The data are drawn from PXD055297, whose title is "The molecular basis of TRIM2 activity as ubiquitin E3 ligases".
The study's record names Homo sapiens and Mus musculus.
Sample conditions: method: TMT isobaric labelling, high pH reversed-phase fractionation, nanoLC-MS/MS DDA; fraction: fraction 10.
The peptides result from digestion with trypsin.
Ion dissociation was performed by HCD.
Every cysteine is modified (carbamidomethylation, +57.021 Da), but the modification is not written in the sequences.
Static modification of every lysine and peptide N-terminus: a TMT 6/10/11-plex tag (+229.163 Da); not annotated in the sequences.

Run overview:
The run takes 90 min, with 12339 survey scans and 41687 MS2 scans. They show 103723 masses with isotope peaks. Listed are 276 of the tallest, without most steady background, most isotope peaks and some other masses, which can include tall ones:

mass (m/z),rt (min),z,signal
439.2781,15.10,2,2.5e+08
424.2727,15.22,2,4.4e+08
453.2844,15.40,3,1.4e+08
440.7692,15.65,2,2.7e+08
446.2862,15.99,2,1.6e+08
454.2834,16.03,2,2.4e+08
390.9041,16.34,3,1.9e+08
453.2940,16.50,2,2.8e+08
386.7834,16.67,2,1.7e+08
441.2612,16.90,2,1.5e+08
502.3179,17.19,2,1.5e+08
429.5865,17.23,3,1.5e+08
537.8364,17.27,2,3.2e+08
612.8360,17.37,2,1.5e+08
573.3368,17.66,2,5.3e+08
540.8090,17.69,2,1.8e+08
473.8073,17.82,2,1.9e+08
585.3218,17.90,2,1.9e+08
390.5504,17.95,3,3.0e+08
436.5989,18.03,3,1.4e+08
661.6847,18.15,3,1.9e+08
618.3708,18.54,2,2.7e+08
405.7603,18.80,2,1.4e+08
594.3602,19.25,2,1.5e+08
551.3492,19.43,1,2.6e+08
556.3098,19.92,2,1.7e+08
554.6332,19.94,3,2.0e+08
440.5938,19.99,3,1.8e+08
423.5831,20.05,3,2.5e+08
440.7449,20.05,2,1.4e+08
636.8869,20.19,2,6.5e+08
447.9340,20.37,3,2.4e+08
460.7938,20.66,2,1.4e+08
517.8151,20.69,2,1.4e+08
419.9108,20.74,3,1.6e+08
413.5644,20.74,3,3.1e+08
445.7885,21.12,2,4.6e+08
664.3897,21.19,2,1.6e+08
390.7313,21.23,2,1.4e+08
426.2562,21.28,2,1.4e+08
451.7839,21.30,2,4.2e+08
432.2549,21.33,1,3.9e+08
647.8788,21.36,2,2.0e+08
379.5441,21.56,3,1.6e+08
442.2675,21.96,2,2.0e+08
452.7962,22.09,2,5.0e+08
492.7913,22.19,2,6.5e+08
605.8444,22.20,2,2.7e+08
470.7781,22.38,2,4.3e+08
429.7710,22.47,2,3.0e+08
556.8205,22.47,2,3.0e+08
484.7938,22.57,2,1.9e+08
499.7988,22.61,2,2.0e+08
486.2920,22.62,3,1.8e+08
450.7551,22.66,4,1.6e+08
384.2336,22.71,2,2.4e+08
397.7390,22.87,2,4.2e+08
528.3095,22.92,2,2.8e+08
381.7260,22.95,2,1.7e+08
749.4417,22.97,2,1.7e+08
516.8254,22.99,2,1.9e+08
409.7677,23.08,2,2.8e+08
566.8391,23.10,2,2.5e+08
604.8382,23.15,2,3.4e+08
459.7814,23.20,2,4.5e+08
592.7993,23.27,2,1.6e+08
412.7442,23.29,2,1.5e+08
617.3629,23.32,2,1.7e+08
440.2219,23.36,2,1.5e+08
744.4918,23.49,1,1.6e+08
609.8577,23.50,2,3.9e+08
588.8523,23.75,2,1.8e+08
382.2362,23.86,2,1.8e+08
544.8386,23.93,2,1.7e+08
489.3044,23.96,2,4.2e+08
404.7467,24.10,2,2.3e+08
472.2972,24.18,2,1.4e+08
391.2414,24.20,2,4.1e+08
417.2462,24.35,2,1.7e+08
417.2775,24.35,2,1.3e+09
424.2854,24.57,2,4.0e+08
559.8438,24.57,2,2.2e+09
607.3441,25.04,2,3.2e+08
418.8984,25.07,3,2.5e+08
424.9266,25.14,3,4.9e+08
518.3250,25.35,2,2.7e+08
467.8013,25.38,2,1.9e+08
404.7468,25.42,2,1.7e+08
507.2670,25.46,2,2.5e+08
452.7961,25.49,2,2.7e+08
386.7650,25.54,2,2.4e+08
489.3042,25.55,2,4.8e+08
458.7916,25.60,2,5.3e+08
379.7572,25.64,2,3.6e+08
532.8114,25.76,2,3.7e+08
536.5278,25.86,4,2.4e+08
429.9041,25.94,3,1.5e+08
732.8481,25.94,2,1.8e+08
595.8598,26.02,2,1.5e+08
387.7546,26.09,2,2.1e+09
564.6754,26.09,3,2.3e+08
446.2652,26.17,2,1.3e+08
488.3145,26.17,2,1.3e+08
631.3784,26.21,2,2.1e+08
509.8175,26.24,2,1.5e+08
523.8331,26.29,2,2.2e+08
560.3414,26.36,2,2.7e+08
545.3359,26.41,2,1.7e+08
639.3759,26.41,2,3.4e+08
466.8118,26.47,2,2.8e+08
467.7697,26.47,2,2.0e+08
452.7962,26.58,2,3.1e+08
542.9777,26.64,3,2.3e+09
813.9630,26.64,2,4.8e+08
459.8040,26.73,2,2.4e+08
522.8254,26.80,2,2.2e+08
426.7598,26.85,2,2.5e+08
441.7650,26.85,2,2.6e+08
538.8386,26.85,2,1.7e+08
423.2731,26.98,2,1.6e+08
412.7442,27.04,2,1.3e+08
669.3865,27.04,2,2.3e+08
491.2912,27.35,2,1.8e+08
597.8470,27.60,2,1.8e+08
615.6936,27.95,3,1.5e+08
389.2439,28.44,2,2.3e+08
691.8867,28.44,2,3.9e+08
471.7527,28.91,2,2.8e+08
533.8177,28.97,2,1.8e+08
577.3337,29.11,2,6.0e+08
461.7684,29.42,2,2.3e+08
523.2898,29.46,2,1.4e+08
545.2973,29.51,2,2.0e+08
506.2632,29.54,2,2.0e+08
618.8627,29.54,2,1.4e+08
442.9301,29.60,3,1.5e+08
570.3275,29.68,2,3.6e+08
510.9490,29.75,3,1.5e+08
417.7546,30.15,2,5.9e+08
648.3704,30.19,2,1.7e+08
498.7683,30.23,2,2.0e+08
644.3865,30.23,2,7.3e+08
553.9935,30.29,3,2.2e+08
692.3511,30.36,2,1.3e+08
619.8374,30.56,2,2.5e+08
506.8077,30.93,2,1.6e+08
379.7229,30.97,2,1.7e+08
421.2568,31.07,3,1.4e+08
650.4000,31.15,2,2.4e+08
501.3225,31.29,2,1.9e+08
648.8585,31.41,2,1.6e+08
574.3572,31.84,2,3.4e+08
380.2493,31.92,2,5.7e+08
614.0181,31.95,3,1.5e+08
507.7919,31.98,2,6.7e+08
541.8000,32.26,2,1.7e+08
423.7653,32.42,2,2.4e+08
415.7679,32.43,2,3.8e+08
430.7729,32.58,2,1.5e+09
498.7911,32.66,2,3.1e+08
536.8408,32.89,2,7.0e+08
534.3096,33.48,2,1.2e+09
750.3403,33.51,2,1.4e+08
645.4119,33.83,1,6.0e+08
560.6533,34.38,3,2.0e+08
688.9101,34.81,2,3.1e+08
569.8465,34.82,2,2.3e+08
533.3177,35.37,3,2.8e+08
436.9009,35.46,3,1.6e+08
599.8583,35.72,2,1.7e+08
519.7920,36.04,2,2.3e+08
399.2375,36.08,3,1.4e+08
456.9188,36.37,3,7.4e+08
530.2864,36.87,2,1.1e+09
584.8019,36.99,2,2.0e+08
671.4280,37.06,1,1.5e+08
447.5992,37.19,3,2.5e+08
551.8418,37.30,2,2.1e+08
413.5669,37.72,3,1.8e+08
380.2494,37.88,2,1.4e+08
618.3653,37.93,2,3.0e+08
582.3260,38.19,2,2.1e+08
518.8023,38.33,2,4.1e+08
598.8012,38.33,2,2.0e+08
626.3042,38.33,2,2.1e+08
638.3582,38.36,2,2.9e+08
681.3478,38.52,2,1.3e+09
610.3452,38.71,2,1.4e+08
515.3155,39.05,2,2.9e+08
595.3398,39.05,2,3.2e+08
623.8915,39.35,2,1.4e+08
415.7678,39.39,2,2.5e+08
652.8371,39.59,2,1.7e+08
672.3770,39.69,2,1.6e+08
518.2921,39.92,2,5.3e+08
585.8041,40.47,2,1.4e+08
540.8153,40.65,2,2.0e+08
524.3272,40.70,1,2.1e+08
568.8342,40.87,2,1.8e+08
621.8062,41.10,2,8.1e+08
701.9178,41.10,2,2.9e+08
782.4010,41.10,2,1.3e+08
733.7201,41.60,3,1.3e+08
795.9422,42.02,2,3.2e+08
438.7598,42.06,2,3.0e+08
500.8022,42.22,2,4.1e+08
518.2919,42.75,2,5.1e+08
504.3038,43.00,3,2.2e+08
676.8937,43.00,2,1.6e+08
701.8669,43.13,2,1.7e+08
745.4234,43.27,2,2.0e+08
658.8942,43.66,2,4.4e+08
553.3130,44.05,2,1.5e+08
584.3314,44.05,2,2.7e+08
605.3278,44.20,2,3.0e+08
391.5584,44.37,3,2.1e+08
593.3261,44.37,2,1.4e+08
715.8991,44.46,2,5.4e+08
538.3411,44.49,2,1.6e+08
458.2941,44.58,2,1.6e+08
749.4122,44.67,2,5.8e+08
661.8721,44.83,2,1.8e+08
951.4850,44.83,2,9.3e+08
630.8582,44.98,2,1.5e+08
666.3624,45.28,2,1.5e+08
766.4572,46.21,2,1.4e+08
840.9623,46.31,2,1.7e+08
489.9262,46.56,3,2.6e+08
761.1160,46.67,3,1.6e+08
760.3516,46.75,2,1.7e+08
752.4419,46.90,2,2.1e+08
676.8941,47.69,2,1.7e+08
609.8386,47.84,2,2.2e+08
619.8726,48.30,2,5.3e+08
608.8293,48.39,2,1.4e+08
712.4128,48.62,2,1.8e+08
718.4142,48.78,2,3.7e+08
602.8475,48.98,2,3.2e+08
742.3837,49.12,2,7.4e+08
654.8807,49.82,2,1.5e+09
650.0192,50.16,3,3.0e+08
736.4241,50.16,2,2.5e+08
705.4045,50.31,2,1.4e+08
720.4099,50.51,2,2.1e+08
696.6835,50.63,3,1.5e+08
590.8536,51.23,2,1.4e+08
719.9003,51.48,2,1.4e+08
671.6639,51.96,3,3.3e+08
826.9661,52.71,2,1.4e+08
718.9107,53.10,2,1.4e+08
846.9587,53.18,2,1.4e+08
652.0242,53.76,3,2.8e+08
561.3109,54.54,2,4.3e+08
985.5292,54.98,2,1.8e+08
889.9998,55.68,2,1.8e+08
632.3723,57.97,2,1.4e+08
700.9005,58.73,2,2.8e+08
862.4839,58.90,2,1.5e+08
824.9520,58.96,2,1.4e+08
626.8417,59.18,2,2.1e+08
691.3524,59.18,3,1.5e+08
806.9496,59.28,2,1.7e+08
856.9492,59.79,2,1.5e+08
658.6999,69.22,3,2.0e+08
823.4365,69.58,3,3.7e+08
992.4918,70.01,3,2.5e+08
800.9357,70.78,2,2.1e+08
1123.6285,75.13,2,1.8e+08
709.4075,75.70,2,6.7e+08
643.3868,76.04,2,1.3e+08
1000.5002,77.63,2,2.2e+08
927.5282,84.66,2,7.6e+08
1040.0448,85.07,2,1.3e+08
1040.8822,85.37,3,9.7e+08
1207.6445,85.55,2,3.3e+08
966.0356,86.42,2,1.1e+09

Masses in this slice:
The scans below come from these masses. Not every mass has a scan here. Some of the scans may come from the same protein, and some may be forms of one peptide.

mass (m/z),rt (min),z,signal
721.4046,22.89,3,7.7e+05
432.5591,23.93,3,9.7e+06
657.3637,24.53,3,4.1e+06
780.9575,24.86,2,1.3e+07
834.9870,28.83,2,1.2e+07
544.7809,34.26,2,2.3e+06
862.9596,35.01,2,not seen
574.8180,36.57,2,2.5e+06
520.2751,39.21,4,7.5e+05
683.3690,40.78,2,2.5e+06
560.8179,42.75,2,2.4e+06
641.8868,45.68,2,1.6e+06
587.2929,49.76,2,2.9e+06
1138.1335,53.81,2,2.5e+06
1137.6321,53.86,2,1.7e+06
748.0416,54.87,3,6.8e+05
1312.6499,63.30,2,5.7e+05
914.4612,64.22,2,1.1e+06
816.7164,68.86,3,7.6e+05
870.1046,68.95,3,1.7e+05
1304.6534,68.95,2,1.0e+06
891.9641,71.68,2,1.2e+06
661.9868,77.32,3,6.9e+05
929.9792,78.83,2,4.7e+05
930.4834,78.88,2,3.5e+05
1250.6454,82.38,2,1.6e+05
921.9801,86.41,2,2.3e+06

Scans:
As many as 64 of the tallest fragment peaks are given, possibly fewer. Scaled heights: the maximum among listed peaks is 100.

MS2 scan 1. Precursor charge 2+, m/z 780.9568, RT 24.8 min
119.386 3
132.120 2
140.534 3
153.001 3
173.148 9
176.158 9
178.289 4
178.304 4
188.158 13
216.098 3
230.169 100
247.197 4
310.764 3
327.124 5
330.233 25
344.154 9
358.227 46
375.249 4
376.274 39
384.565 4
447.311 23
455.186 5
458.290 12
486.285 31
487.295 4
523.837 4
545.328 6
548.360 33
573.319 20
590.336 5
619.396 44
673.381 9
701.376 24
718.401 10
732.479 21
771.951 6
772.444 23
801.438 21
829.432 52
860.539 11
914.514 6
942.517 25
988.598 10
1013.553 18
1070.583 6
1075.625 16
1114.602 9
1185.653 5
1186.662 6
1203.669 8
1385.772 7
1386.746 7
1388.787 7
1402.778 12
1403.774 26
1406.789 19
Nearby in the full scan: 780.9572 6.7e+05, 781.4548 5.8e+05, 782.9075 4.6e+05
Peak identities:
376.274  y1 +K
447.311  y2 +A
548.360  y3 +T
619.396  y4 +A
732.479  y5 +I
860.539  y6 +Q
988.598  y7 +Q
1075.625  y8 +S
358.227  b1 +Q
486.285  b2 +Q
573.319  b3 +S
701.376  b4 +Q
829.432  b5 +Q
942.517  b6 +I
1013.553  b7 +A
1114.602  b8 +T
1186.662  y9-NH3
330.233  a1
458.290  a2
673.381  a4
801.438  a5
771.951  parent-H2O 2+
772.444  parent-NH3 2+
216.098  internal QS
344.154  internal QSQ
230.169  intact tag
Matches: {"QQSQQIATAK": 0.99}

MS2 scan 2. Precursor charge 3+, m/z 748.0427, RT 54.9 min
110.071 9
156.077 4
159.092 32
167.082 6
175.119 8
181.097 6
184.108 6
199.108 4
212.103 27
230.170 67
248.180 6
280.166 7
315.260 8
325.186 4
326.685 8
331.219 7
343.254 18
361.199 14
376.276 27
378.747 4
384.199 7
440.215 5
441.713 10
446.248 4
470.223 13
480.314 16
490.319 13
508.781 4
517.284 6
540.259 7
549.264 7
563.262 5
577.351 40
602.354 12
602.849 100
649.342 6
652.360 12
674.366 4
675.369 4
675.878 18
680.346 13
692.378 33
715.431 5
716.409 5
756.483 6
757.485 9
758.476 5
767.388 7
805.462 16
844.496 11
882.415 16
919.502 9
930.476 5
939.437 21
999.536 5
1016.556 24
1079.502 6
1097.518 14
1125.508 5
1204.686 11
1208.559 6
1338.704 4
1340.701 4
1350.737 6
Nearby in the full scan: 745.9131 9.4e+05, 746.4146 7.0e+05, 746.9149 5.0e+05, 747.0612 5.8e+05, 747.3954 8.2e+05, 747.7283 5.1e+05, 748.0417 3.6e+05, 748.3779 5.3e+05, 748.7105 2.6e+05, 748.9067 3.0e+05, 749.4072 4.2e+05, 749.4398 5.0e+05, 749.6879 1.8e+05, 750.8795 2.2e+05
Peak identities:
376.276  y1 +K
490.319  y2 +N
577.351  y3 +S
692.378  y4 +D
805.462  y5 +L
919.502  y6 +N
1016.556  y7 +P
508.781  y7 2+
343.254  b1 +L
480.314  b2 +H
652.360  b4 +GD
326.685  b4 2+
767.388  b5 +D
384.199  b5 2+
882.415  b6 +N(deam)
441.713  b6 2+
939.437  b7 +G
470.223  b7 2+
1125.508  b8 +W
563.262  b8 2+
674.366  y4-H2O
999.536  y7-NH3
1208.559  b9-H2O
315.260  a1
1097.518  a8
181.097  internal TP-H2O
184.108  internal PN-CO
199.108  internal TP
212.103  internal PN
325.186  internal PNL
440.215  internal PNLD
110.071  Imm-H
159.092  Imm-W
230.170  intact tag
Matches: {"LHGDDN(deam)GWTPNLDSNK": 0.99}

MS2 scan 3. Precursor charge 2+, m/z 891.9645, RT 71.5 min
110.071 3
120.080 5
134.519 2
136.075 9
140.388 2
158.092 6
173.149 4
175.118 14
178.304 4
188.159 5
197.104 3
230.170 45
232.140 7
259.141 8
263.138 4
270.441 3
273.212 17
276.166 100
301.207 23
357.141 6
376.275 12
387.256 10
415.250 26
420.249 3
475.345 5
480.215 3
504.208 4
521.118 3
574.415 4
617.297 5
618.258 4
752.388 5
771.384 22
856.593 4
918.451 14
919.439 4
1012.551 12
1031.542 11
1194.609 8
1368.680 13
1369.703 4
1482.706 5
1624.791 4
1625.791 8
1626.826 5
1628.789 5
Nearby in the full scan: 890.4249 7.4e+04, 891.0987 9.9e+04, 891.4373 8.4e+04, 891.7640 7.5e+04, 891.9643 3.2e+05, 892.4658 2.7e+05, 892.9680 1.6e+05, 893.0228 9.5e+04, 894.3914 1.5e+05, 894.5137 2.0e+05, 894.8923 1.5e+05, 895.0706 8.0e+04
Peak identities:
175.118  y1 +R
276.166  y2 +T
752.388  y6
1012.551  y8 +FI
1368.680  y12
1482.706  y13 +N
301.207  b1 +A
415.250  b2 +N
771.384  b6
918.451  b7 +F
1031.542  b8 +I
1194.609  b9 +Y
158.092  y1-NH3
259.141  y2-NH3
273.212  a1
387.256  a2
263.138  internal YV
357.141  internal PGSD
504.208  internal PGSDF
617.297  internal PGSDFI
120.080  Imm-F
136.075  Imm-Y
230.170  intact tag
Matches: {"ANPGSDFIYVVDTR": 0.99}

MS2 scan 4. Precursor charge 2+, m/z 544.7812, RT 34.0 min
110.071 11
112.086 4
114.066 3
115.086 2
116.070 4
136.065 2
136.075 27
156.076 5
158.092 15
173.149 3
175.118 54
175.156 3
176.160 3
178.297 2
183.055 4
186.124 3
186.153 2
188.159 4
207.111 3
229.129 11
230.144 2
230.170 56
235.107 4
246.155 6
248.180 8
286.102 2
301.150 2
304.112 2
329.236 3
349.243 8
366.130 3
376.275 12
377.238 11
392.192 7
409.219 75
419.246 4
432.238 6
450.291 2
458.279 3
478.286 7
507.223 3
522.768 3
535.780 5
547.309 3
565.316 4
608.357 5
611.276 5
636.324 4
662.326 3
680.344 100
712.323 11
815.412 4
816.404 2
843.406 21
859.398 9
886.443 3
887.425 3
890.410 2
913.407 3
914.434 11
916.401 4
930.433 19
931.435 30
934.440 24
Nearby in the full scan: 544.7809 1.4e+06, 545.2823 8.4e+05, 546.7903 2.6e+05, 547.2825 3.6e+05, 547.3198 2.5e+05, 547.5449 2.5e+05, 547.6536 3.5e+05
Peak identities:
175.118  y1 +R
246.155  y2 +A
409.219  y3 +Y
611.276  y5 +SD
712.323  y6 +T
377.238  b1 +F
478.286  b2 +T
565.316  b3 +S
680.344  b4 +D
843.406  b5 +Y
158.092  y1-NH3
229.129  y2-NH3
392.192  y3-NH3
507.223  y4-NH3
547.309  b3-H2O
662.326  b4-H2O
349.243  a1
450.291  a2
815.412  a5
535.780  parent-H2O 2+
207.111  internal YA-CO
235.107  internal YA
286.102  internal TSD-H2O
304.112  internal TSD
366.130  internal SDY
112.086  Imm-R-NH3
136.075  Imm-Y
230.170  intact tag
Matches: {"FTSDYAR": 0.99}

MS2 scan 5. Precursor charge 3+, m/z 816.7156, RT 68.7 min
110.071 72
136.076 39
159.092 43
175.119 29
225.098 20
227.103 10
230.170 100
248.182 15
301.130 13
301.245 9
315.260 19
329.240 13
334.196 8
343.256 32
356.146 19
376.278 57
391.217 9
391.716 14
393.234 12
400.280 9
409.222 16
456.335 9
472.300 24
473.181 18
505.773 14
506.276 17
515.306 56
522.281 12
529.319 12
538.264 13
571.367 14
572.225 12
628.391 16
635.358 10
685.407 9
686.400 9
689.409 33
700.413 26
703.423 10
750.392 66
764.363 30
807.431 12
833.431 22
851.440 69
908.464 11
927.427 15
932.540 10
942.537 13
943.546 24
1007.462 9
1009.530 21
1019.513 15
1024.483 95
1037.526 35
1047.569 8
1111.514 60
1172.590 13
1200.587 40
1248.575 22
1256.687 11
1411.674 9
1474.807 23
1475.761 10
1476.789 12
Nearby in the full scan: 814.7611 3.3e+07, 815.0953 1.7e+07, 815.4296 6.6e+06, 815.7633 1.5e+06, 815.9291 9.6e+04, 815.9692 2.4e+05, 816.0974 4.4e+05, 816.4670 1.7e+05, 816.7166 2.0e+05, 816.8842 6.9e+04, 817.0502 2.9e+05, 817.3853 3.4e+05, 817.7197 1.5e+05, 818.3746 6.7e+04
Peak identities:
175.119  y1 +R
409.222  y3 +YA
538.264  y4 +E
764.363  y6 +PE
927.427  y7 +Y
1024.483  y8 +P
1111.514  y9 +S
1248.575  y10 +H
393.234  b1 +Y
522.281  b2 +E
635.358  b3 +L
750.392  b4 +D
851.440  b5 +T
1037.526  b6 +W
1200.587  b7 +Y
1007.462  y8-NH3
833.431  b5-H2O
1019.513  b6-H2O
1009.530  a6
1172.590  a7
225.098  internal HS
227.103  internal PE
301.130  internal YH
356.146  internal PEE
110.071  Imm-H
136.076  Imm-Y
159.092  Imm-W
230.170  intact tag
Matches: {"YELDTWYHSPYPEEYAR": 0.99}

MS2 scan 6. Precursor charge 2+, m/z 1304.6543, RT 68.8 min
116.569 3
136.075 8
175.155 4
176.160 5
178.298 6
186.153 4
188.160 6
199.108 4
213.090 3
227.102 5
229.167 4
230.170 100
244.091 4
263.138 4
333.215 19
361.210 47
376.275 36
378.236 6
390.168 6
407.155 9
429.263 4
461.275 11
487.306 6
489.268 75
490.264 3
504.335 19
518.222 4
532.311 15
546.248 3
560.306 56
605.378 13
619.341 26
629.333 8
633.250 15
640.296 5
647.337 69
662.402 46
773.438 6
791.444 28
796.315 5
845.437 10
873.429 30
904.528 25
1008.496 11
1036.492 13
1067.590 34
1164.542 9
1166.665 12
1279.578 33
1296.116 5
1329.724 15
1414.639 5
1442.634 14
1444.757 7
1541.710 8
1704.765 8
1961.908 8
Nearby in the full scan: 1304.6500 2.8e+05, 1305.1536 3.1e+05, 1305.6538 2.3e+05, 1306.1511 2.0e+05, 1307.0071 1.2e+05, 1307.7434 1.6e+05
Peak identities:
376.275  y1 +K
504.335  y2 +Q
605.378  y3 +T
662.402  y4 +G
791.444  y5 +E
904.528  y6 +L
1067.590  y7 +Y
1166.665  y8 +V
1329.724  y9 +Y
1444.757  y10 +D
361.210  b1 +M
489.268  b2 +Q
560.306  b3 +A
647.337  b4 +S
873.429  b6 +PE
1036.492  b7 +Y
1164.542  b8 +Q
1279.578  b9 +D
1442.634  b10 +Y
1541.710  b11 +V
1704.765  b12 +Y
487.306  y2-NH3
773.438  y5-H2O
629.333  b4-H2O
333.215  a1
461.275  a2
532.311  a3
619.341  a4
845.437  a6
1008.496  a7
1414.639  a10
199.108  internal PE-CO
227.102  internal PE
244.091  internal QD
263.138  internal YV
390.168  internal PEY
407.155  internal YQD
518.222  internal PEYQ
633.250  internal PEYQD
796.315  internal PEYQDY
136.075  Imm-Y
230.170  intact tag
Matches: {"MQASPEYQDYVYLEGTQK": 0.99}

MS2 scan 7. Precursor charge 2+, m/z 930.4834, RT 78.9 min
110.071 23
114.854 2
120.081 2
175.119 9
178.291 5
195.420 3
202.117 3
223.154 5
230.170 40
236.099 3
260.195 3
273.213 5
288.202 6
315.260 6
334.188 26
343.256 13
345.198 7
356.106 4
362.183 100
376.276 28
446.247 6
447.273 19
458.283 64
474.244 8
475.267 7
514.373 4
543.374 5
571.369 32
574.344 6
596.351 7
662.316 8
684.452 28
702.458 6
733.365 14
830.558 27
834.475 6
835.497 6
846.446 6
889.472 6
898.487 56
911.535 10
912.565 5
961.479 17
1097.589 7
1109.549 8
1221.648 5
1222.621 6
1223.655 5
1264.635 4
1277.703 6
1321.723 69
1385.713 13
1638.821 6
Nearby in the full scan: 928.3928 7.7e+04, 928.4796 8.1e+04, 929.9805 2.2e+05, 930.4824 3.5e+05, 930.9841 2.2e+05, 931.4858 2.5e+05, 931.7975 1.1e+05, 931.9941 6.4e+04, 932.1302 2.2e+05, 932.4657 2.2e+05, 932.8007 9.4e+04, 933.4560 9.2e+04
Peak identities:
376.276  y1 +K
898.487  y5
1385.713  y10
345.198  b1 +D
474.244  b2 +E
662.316  b4 +TS
733.365  b5 +A
846.446  b6 +I
961.479  b7 +D
574.344  y3-CH4SO
1321.723  y10-CH4SO
446.247  a2
120.081  Imm-F
230.170  intact tag
Matches: {"DETSAIDFLM(ox)DK as its M+1 isotope": 0.99}

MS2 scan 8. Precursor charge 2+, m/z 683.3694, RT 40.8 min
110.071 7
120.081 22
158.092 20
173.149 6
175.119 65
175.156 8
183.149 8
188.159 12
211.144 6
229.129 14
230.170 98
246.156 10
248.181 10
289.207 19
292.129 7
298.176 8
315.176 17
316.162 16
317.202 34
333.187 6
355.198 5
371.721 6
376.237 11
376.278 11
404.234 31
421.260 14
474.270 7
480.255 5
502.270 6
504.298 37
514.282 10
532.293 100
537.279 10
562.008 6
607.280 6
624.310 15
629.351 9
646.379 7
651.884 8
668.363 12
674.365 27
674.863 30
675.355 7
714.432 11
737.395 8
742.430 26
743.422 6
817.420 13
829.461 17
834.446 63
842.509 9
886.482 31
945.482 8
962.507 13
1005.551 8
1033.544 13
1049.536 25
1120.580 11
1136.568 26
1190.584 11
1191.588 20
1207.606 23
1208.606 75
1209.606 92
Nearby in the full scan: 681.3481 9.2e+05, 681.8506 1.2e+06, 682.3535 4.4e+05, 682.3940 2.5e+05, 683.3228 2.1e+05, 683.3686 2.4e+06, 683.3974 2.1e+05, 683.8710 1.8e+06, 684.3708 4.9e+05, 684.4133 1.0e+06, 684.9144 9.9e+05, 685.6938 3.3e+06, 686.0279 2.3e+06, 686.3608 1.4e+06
Peak identities:
175.119  y1 +R
246.156  y2 +A
333.187  y3 +S
480.255  y4 +F
537.279  y5 +G
624.310  y6 +S
737.395  y7 +L
834.446  y8 +P
962.507  y9 +Q
1049.536  y10 +S
317.202  b1 +S
404.234  b2 +S
532.293  b3 +Q
629.351  b4 +P
742.430  b5 +L
829.461  b6 +S
886.482  b7 +G
1033.544  b8 +F
1120.580  b9 +S
158.092  y1-NH3
229.129  y2-NH3
315.176  y3-H2O
316.162  y3-NH3
607.280  y6-NH3
817.420  y8-NH3
945.482  y9-NH3
514.282  b3-H2O
289.207  a1
376.237  a2
504.298  a3
714.432  a5
1005.551  a8
674.365  parent-H2O 2+
674.863  parent-NH3 2+
183.149  internal PL-CO
211.144  internal PL
292.129  internal SGF
298.176  internal PLS
355.198  internal PLSG
120.081  Imm-F
230.170  intact tag
Matches: {"SSQPLSGFSAR": 0.99}

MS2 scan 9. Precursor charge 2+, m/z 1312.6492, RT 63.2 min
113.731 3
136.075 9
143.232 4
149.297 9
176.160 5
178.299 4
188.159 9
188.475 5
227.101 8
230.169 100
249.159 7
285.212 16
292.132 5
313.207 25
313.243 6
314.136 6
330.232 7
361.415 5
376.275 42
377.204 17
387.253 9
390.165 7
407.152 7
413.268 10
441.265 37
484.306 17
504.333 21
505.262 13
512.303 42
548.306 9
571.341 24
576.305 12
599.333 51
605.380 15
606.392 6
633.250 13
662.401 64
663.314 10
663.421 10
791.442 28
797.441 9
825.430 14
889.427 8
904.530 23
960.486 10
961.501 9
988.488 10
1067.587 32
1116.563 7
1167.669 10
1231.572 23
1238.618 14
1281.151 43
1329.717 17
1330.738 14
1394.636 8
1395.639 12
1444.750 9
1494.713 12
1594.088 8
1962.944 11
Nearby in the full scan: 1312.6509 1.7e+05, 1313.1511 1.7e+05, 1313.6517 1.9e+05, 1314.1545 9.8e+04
Relative to scan 6, this peptide measures about 15.99 Da heavier. The peaks in common include scan 6's y2, y3, y4, y5, y6, y7, y9 and y10. Moved by the same mass: scan 6's b1 to 377.204, b2 to 505.262, b3 to 576.305, b6 to 889.427.
Peak identities:
376.275  y1 +K
504.333  y2 +Q
605.380  y3 +T
662.401  y4 +G
791.442  y5 +E
904.530  y6 +L
1067.587  y7 +Y
1329.717  y9 +YV
1444.750  y10 +D
377.204  b1 +M(ox)
505.262  b2 +Q
576.305  b3 +A
889.427  b6 +SPE
441.265  b2-CH4SO
512.303  b3-CH4SO
599.333  b4-CH4SO
825.430  b6-CH4SO
988.488  b7-CH4SO
1231.572  b9-CH4SO
1394.636  b10-CH4SO
548.306  a3
314.136  internal SPE
390.165  internal PEY
407.152  internal YQD
633.250  internal PEYQD
136.075  Imm-Y
230.169  intact tag
1395.639  b10-CH4SO isotope
Matches: {"M(ox)QASPEYQDYVYLEGTQK": 0.99}

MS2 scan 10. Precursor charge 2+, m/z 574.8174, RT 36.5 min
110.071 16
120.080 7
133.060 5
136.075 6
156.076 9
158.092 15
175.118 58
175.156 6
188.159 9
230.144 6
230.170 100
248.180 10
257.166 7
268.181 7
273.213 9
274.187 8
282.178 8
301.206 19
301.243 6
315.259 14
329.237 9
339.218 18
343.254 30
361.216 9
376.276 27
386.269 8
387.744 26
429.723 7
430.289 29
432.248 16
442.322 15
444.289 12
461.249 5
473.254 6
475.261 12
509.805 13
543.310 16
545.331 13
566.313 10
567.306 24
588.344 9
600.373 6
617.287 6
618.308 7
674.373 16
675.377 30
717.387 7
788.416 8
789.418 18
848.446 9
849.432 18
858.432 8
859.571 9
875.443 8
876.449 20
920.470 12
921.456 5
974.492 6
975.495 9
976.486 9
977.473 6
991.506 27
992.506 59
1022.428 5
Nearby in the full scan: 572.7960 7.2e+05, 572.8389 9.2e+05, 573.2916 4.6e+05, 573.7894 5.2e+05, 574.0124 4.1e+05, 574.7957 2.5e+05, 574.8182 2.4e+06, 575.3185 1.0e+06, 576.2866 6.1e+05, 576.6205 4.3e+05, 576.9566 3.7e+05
Peak identities:
175.118  y1 +R
274.187  y2 +V
361.216  y3 +S
475.261  y4 +N
717.387  y6 +LE
301.206  b1 +A
432.248  b2 +M
545.331  b3 +L
674.373  b4 +E
788.416  b5 +N
875.443  b6 +S
158.092  y1-NH3
273.213  a1
230.170  intact tag
Matches: {"AMLENSVR": 0.99}

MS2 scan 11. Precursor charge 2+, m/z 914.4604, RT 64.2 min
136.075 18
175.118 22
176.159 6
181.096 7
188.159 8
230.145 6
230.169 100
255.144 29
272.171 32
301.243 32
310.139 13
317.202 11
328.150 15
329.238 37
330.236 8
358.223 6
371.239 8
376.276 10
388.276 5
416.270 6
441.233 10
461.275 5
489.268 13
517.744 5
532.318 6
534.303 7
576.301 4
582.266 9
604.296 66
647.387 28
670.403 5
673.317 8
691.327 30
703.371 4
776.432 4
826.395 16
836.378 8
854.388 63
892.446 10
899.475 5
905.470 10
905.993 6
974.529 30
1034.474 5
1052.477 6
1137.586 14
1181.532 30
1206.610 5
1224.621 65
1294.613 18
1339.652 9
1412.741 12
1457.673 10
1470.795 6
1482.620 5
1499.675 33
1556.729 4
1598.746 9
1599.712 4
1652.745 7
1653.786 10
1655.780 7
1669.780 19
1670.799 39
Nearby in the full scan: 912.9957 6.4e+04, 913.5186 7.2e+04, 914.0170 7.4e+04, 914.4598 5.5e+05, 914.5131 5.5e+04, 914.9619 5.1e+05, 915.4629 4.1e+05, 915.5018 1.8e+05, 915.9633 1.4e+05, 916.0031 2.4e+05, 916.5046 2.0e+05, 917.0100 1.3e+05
Peak identities:
175.118  y1 +R
272.171  y2 +P
371.239  y3 +V
534.303  y4 +Y
647.387  y5 +L
776.432  y6 +E
974.529  y8 +PT
1137.586  y9 +Y
1224.621  y10 +S
1339.652  y11 +D
1499.675  y12 +C
329.238  b1 +V
489.268  b2 +C
604.296  b3 +D
691.327  b4 +S
854.388  b5 +Y
1052.477  b7 +PT
1181.532  b8 +E
1294.613  b9 +L
1457.673  b10 +Y
1556.729  b11 +V
1653.786  b12 +P
255.144  y2-NH3
1206.610  y10-H2O
673.317  b4-H2O
836.378  b5-H2O
1034.474  b7-H2O
301.243  a1
461.275  a2
576.301  a3
826.395  a5
310.139  internal PTE-H2O
328.150  internal PTE
441.233  internal PTEL
136.075  Imm-Y
230.169  intact tag
Matches: {"VCDSYPTELYVPR": 0.99}

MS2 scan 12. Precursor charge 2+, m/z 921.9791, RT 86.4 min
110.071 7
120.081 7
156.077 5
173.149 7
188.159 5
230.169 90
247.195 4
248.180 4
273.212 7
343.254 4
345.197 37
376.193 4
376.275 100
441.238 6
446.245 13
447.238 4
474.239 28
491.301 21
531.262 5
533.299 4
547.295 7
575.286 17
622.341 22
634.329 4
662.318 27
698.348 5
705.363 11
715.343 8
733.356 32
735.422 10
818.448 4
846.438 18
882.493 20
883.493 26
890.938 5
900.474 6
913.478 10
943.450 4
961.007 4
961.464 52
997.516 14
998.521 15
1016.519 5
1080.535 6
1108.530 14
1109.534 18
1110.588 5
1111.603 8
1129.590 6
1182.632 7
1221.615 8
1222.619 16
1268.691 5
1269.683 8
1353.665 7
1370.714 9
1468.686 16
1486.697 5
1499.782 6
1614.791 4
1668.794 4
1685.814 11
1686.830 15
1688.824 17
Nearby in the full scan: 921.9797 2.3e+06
Peak identities:
376.275  y1 +K
491.301  y2 +D
622.341  y3 +M
735.422  y4 +L
882.493  y5 +F
997.516  y6 +D
345.197  b1 +D
474.239  b2 +E
575.286  b3 +T
662.318  b4 +S
733.356  b5 +A
846.438  b6 +I
961.464  b7 +D
1108.530  b8 +F
1221.615  b9 +L
715.343  b5-H2O
943.450  b7-H2O
446.245  a2
547.295  a3
705.363  a5
818.448  a6
1080.535  a8
120.081  Imm-F
230.169  intact tag
998.521  y6 isotope
1109.534  b8 isotope
Matches: {"DETSAIDFLMDK": 0.99}

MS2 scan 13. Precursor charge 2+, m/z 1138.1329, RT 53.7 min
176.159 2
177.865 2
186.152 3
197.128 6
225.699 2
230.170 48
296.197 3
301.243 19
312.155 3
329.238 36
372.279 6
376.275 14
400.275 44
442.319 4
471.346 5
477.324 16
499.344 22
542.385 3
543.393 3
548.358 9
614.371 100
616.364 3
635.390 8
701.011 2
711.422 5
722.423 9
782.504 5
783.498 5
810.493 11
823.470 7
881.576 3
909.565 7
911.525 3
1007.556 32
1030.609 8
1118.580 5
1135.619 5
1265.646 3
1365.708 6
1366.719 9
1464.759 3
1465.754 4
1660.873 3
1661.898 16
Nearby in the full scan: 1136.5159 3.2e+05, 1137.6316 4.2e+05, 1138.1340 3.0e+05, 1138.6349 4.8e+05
Peak identities:
376.275  y1 +K
477.324  y2 +T
548.358  y3 +A
635.390  y4 +S
722.423  y5 +S
823.470  y6 +T
1007.556  y8 +PS
1135.619  y9 +Q
1365.708  y11 +TE
1464.759  y12 +V
329.238  b1 +V
400.275  b2 +A
499.344  b3 +V
614.371  b4 +D
711.422  b5 +P
810.493  b6 +V
909.565  b7 +V
1118.580  y9-NH3
301.243  a1
372.279  a2
471.346  a3
197.128  internal PV
296.197  internal PVV
312.155  internal VDP
230.170  intact tag
1366.719  y11 isotope
1465.754  y12 isotope
Matches: {"VAVDPVVTEQPSTSSATK as its M+1 isotope": 0.99}

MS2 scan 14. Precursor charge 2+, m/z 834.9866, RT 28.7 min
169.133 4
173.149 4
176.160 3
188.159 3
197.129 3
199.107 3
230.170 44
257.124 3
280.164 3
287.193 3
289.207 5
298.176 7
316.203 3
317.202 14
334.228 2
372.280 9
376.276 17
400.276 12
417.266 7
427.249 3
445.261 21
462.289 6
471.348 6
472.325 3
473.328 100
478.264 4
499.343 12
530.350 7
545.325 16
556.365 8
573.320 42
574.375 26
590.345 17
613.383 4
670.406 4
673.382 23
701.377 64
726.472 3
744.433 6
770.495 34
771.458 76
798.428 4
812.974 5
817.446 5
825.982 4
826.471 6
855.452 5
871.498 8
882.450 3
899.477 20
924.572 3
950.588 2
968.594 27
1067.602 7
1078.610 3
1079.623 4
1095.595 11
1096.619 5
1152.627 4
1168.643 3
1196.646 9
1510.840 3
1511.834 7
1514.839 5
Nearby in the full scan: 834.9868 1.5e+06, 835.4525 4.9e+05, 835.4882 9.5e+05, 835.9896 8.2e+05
Peak identities:
376.276  y1 +K
473.328  y2 +P
574.375  y3 +T
770.495  y5 +PV
968.594  y7 +PT
317.202  b1 +S
445.261  b2 +Q
573.320  b3 +Q
701.377  b4 +Q
798.428  b5 +P
899.477  b6 +T
1095.595  b8 +PV
1196.646  b9 +T
556.365  y3-H2O
950.588  y7-H2O
1079.623  y8-NH3
427.249  b2-H2O
882.450  b6-NH3
289.207  a1
417.266  a2
545.325  a3
673.382  a4
1067.602  a8
1168.643  a9
825.982  parent-H2O 2+
826.471  parent-NH3 2+
169.133  internal PV-CO
197.129  internal PV
199.107  internal PT
257.124  internal QQ
280.164  internal TPV-H2O
298.176  internal TPV
230.170  intact tag
Matches: {"SQQQPTPVTPK": 0.99}

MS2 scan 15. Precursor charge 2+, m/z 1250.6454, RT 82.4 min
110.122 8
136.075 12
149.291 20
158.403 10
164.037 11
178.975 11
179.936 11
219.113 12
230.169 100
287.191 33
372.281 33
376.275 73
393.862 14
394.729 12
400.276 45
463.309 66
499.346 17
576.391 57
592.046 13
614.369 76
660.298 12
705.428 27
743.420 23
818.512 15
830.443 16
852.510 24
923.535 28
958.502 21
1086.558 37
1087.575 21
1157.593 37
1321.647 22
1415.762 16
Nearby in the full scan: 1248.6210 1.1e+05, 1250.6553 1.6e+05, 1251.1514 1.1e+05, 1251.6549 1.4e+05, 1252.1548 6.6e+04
Peak identities:
376.275  y1 +K
463.309  y2 +S
576.391  y3 +I
705.428  y4 +E
852.510  y5 +F
923.535  y6 +A
287.191  b1 +G
400.276  b2 +I
499.346  b3 +V
614.369  b4 +D
743.420  b5 +Q(deam)
830.443  b6 +S
958.502  b7 +Q
1086.558  b8 +Q
1157.593  b9 +A
372.281  a2
219.113  internal AF
136.075  Imm-Y
230.169  intact tag
Matches: {"GIVDQ(deam)SQQAYQEAFEISK": 0.99}

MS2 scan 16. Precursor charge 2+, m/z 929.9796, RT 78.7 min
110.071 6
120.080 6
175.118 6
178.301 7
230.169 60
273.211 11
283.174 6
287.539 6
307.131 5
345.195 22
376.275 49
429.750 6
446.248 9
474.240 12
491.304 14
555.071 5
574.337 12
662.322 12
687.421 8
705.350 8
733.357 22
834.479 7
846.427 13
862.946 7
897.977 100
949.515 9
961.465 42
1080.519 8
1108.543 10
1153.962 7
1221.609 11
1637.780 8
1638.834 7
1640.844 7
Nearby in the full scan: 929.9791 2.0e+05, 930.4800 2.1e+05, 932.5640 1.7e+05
Against scan 12, this peptide measures about 16.00 Da heavier. Shared peaks include scan 12's b4, b5, b6, b7, b8, b9, y1 and y2.
Peak identities:
376.275  y1 +K
491.304  y2 +D
345.195  b1 +D
474.240  b2 +E
662.322  b4 +TS
733.357  b5 +A
846.427  b6 +I
961.465  b7 +D
1108.543  b8 +F
1221.609  b9 +L
574.337  y3-CH4SO
687.421  y4-CH4SO
949.515  y6-CH4SO
446.248  a2
897.977  parent-CH4SO 2+
120.080  Imm-F
230.169  intact tag
Matches: {"DETSAIDFLM(ox)DK": 0.99}

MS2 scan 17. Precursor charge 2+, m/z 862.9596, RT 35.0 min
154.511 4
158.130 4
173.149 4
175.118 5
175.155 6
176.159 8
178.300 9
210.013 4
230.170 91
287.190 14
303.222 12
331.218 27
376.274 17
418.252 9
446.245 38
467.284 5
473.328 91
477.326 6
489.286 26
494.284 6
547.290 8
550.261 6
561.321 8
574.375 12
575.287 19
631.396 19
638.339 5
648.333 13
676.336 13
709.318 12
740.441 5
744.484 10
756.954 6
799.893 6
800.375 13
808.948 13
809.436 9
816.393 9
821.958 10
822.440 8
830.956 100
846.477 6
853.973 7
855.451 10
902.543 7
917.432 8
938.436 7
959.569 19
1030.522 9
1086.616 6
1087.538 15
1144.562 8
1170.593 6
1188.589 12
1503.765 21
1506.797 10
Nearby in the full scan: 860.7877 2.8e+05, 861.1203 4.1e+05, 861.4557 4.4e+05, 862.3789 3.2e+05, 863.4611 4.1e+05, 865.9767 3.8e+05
Peak identities:
376.274  y1 +K
473.328  y2 +P
574.375  y3 +T
631.396  y4 +G
744.484  y5 +L
902.543  y7 +GT
331.218  b1 +T
446.245  b2 +D
575.287  b3 +E
676.336  b4 +T
816.393  b6-CH4SO
1030.522  b8-CH4SO
1188.589  b10-CH4SO
303.222  a1
418.252  a2
547.290  a3
830.956  parent-CH4SO 2+
230.170  intact tag
Matches: {"TDETM(ox)GTLGTPK": 0.99}

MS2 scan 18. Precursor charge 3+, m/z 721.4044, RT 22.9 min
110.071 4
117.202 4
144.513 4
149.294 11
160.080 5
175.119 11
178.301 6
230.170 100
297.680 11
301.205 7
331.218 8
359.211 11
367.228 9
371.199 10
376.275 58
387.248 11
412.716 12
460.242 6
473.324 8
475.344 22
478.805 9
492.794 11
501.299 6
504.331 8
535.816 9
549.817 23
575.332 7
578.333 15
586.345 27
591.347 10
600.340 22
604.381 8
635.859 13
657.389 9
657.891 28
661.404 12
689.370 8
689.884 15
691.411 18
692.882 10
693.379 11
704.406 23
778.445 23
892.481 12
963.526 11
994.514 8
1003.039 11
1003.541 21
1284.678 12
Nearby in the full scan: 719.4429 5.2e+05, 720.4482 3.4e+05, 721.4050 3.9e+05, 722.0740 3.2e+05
Peak identities:
376.275  y1 +K
475.344  y2 +V
604.381  y3 +E
691.411  y4 +S
778.445  y5 +S
892.481  y6 +N
963.526  y7 +A
359.211  b1 +E
387.248  b3 2+ +KG
492.794  b5 2+ +PN
549.817  b6 2+ +N
600.340  b7 2+ +T
635.859  b8 2+ +A
692.882  b9 2+ +N
331.218  a1
230.170  intact tag
693.379  b9 2+ isotope
Matches: {"EKGPNNTANSSEVK": 0.99}

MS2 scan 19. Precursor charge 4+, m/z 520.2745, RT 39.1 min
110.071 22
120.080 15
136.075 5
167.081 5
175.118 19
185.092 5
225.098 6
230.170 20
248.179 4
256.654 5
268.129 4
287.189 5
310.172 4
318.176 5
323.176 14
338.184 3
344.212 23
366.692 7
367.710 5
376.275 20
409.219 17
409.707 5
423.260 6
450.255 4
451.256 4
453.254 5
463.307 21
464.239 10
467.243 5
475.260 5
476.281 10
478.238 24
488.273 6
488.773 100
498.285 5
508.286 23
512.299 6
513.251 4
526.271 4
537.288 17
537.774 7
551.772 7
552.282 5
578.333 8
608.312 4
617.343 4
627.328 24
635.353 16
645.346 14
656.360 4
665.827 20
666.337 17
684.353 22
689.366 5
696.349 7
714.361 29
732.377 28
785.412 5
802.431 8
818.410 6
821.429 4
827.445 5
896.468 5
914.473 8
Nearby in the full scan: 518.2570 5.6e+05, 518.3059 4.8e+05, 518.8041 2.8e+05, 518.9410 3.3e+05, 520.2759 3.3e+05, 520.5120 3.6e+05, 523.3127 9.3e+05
Peak identities:
376.275  y1 +K
463.307  y2 +S
578.333  y3 +D
635.353  y4 +G
488.773  y7 2+ +LDL
344.212  b1 +N
689.366  b4 +HAH
818.410  b5 +E
409.707  b5 2+
478.238  b6 2+ +H
551.772  b7 2+ +F
608.312  b8 2+ +L
665.827  b9 2+ +D
617.343  y4-H2O
464.239  b2-NH3
110.071  Imm-H
120.080  Imm-F
230.170  intact tag
Matches: {"NHAHEHFLDLGDSK": 0.99}

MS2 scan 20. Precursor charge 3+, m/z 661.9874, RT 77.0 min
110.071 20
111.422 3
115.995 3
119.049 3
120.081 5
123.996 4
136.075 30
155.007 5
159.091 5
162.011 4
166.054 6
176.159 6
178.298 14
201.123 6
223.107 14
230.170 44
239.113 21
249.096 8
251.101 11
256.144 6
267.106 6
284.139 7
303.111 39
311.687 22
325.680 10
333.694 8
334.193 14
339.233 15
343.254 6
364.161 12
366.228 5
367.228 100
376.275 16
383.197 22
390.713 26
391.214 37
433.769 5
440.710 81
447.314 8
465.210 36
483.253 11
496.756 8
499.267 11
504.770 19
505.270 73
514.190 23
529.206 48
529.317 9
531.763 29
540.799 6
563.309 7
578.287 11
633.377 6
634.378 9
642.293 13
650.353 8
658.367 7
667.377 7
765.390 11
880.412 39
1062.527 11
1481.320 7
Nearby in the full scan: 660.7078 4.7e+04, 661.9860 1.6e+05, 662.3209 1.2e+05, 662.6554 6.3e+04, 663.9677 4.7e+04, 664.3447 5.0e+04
Peak identities: -
Matches: unknown

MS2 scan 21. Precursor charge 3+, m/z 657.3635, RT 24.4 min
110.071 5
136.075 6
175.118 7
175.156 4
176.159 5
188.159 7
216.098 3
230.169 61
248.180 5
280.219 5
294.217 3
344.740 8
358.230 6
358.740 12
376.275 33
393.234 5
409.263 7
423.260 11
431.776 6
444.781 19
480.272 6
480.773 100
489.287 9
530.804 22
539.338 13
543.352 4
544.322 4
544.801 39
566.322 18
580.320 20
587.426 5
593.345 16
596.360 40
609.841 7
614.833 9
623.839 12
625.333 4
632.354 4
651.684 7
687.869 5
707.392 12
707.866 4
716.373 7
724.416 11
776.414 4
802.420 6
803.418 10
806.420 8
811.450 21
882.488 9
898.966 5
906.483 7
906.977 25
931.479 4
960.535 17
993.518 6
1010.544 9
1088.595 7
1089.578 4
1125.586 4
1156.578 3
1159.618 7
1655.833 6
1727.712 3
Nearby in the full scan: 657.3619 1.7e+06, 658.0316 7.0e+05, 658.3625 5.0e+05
Peak identities:
376.275  y1 +K
539.338  y2 +Y
596.360  y3 +G
724.416  y4 +Q
811.450  y5 +S
882.488  y6 +A
1010.544  y7 +Q
587.426  b1 +K
294.217  b1 2+
358.740  b2 2+ +E
423.260  b3 2+ +E
960.535  b4 +D
480.773  b4 2+
1088.595  b5 +Q
544.801  b5 2+
580.320  b6 2+ +A
623.839  b7 2+ +S
687.869  b8 2+ +Q
716.373  b9 2+ +G
707.392  y4-NH3
993.518  y7-NH3
614.833  b7-H2O 2+
707.866  b9-NH3 2+
651.684  parent-NH3 3+
216.098  internal SQ
136.075  Imm-Y
230.169  intact tag
Matches: {"KEEDQASQGYK": 0.99}

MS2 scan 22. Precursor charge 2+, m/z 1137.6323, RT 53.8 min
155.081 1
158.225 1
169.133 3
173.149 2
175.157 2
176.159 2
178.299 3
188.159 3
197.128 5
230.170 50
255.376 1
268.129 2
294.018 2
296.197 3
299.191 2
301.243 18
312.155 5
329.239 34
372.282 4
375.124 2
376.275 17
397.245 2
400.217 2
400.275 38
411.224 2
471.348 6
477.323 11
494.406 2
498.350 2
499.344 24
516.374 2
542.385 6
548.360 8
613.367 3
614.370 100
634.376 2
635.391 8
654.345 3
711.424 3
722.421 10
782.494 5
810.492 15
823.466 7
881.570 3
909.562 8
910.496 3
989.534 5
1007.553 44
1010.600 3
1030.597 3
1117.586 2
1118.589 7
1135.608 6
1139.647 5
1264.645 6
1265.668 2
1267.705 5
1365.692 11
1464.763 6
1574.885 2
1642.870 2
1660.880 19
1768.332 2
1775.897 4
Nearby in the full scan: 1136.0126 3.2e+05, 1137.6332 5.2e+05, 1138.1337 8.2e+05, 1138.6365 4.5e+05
Peak identities:
376.275  y1 +K
477.323  y2 +T
548.360  y3 +A
635.391  y4 +S
722.421  y5 +S
823.466  y6 +T
910.496  y7 +S
1007.553  y8 +P
1135.608  y9 +Q
1264.645  y10 +E
1365.692  y11 +T
1464.763  y12 +V
1660.880  y14 +PV
1775.897  y15 +D
329.239  b1 +V
400.275  b2 +A
499.344  b3 +V
614.370  b4 +D
711.424  b5 +P
810.492  b6 +V
909.562  b7 +V
1010.600  b8 +T
1139.647  b9 +E
1267.705  b10 +Q
989.534  y8-H2O
1117.586  y9-H2O
1118.589  y9-NH3
1642.870  y14-H2O
301.243  a1
372.282  a2
471.348  a3
782.494  a6
169.133  internal PV-CO
197.128  internal PV
296.197  internal PVV
312.155  internal VDP
397.245  internal PVVT
411.224  internal VDPV
654.345  internal PVVTEQ
230.170  intact tag
Matches: {"VAVDPVVTEQPSTSSATK": 0.99}

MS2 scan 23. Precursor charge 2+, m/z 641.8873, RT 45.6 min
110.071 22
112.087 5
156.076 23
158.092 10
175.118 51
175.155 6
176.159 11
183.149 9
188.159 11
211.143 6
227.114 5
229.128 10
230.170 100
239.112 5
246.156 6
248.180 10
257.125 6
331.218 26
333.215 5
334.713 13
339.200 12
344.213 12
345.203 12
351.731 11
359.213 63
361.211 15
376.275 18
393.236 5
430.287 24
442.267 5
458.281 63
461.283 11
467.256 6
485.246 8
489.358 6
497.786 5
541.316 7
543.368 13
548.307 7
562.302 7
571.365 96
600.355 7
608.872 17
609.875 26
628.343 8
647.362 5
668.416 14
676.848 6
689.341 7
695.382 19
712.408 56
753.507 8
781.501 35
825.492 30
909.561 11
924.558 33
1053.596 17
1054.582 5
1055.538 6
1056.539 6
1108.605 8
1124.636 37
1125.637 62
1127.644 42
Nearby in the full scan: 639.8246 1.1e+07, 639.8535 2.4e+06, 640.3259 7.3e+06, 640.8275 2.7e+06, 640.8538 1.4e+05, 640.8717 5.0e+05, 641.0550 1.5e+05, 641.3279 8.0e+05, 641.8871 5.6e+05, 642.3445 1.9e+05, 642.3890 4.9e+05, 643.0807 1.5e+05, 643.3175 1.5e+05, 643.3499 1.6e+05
Peak identities:
175.118  y1 +R
246.156  y2 +A
712.408  y6
825.492  y7 +L
924.558  y8 +V
359.213  b1 +E
458.281  b2 +V
571.365  b3 +L
668.416  b4 +P
781.501  b5 +I
909.561  b6 +Q
158.092  y1-NH3
229.128  y2-NH3
485.246  y4-NH3
695.382  y6-NH3
331.218  a1
430.287  a2
543.368  a3
753.507  a5
183.149  internal LP-CO
211.143  internal LP
257.125  internal QQ
339.200  internal PIQ
112.087  Imm-R-NH3
230.170  intact tag
Matches: {"EVLPIQQAR": 0.99}

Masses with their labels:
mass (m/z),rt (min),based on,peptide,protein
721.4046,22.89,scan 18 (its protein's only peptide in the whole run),EKGPNNTANSSEVK,Znf800 (rests on one peptide)
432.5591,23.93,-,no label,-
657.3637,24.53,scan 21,KEEDQASQGYK,Arhgap35
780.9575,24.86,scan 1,QQSQQIATAK,Arhgap35
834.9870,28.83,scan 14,SQQQPTPVTPK,Kat7
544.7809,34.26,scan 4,FTSDYAR,Nrp2 (or a close relative)
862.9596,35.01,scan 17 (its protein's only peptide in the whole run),TDETM(ox)GTLGTPK,Aftph (rests on one peptide)
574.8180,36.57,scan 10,AMLENSVR,Phip
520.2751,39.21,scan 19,NHAHEHFLDLGDSK,Phip
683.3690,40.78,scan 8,SSQPLSGFSAR,Mtmr7
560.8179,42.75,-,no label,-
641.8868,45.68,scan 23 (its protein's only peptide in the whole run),EVLPIQQAR,Abhd14a (rests on one peptide)
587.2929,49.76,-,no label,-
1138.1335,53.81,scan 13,VAVDPVVTEQPSTSSATK as its M+1 isotope,Phip
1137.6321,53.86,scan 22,VAVDPVVTEQPSTSSATK,Phip
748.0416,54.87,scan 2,LHGDDN(deam)GWTPNLDSNK,Nrp2
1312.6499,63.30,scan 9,M(ox)QASPEYQDYVYLEGTQK,Arhgap35
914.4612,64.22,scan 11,VCDSYPTELYVPR,Mtmr7
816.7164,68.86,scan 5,YELDTWYHSPYPEEYAR,Kat7
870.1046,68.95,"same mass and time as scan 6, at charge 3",MQASPEYQDYVYLEGTQK,Arhgap35
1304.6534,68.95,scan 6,MQASPEYQDYVYLEGTQK,Arhgap35
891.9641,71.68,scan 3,ANPGSDFIYVVDTR,Mtmr7
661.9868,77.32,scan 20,no label,-
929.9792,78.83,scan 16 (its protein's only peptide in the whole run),DETSAIDFLM(ox)DK,Uggt2 (rests on one peptide)
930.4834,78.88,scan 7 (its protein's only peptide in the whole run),DETSAIDFLM(ox)DK as its M+1 isotope,Uggt2 (rests on one peptide)
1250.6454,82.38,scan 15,GIVDQ(deam)SQQAYQEAFEISK,Ywhaz
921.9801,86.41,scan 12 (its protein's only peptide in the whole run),DETSAIDFLMDK,Uggt2 (rests on one peptide)

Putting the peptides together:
- Scans 1, 6, 9 and 21: 3 peptides of Rho GTPase-activating protein 35 (Arhgap35, Q91YM2). These scans cover residues 265-274, 299-316 and 1189-1199 of its 1499 residues.
- Scans 2 and 4: 2 peptides of Neuropilin-2 (Nrp2, O35375). These scans cover residues 124-130 and 311-326 of its 931 residues. 1 of the peptides could also come from a close relative.
- Scans 3, 8 and 11: 3 peptides of Phosphatidylinositol-3-phosphate phosphatase MTMR7 (Mtmr7, Q9Z2C9). These scans cover residues 157-169, 205-215 and 229-242 of its 660 residues.
- Scans 5 and 14: 2 peptides of Histone acetyltransferase KAT7 (Kat7, Q5SVQ0). These scans cover residues 82-92 and 347-363 of its 613 residues.
- Scans 10, 13, 19 and 22: 3 peptides of PH-interacting protein (Phip, Q8VDD9). These scans cover residues 774-787, 1511-1528 and 1543-1550 of its 1821 residues.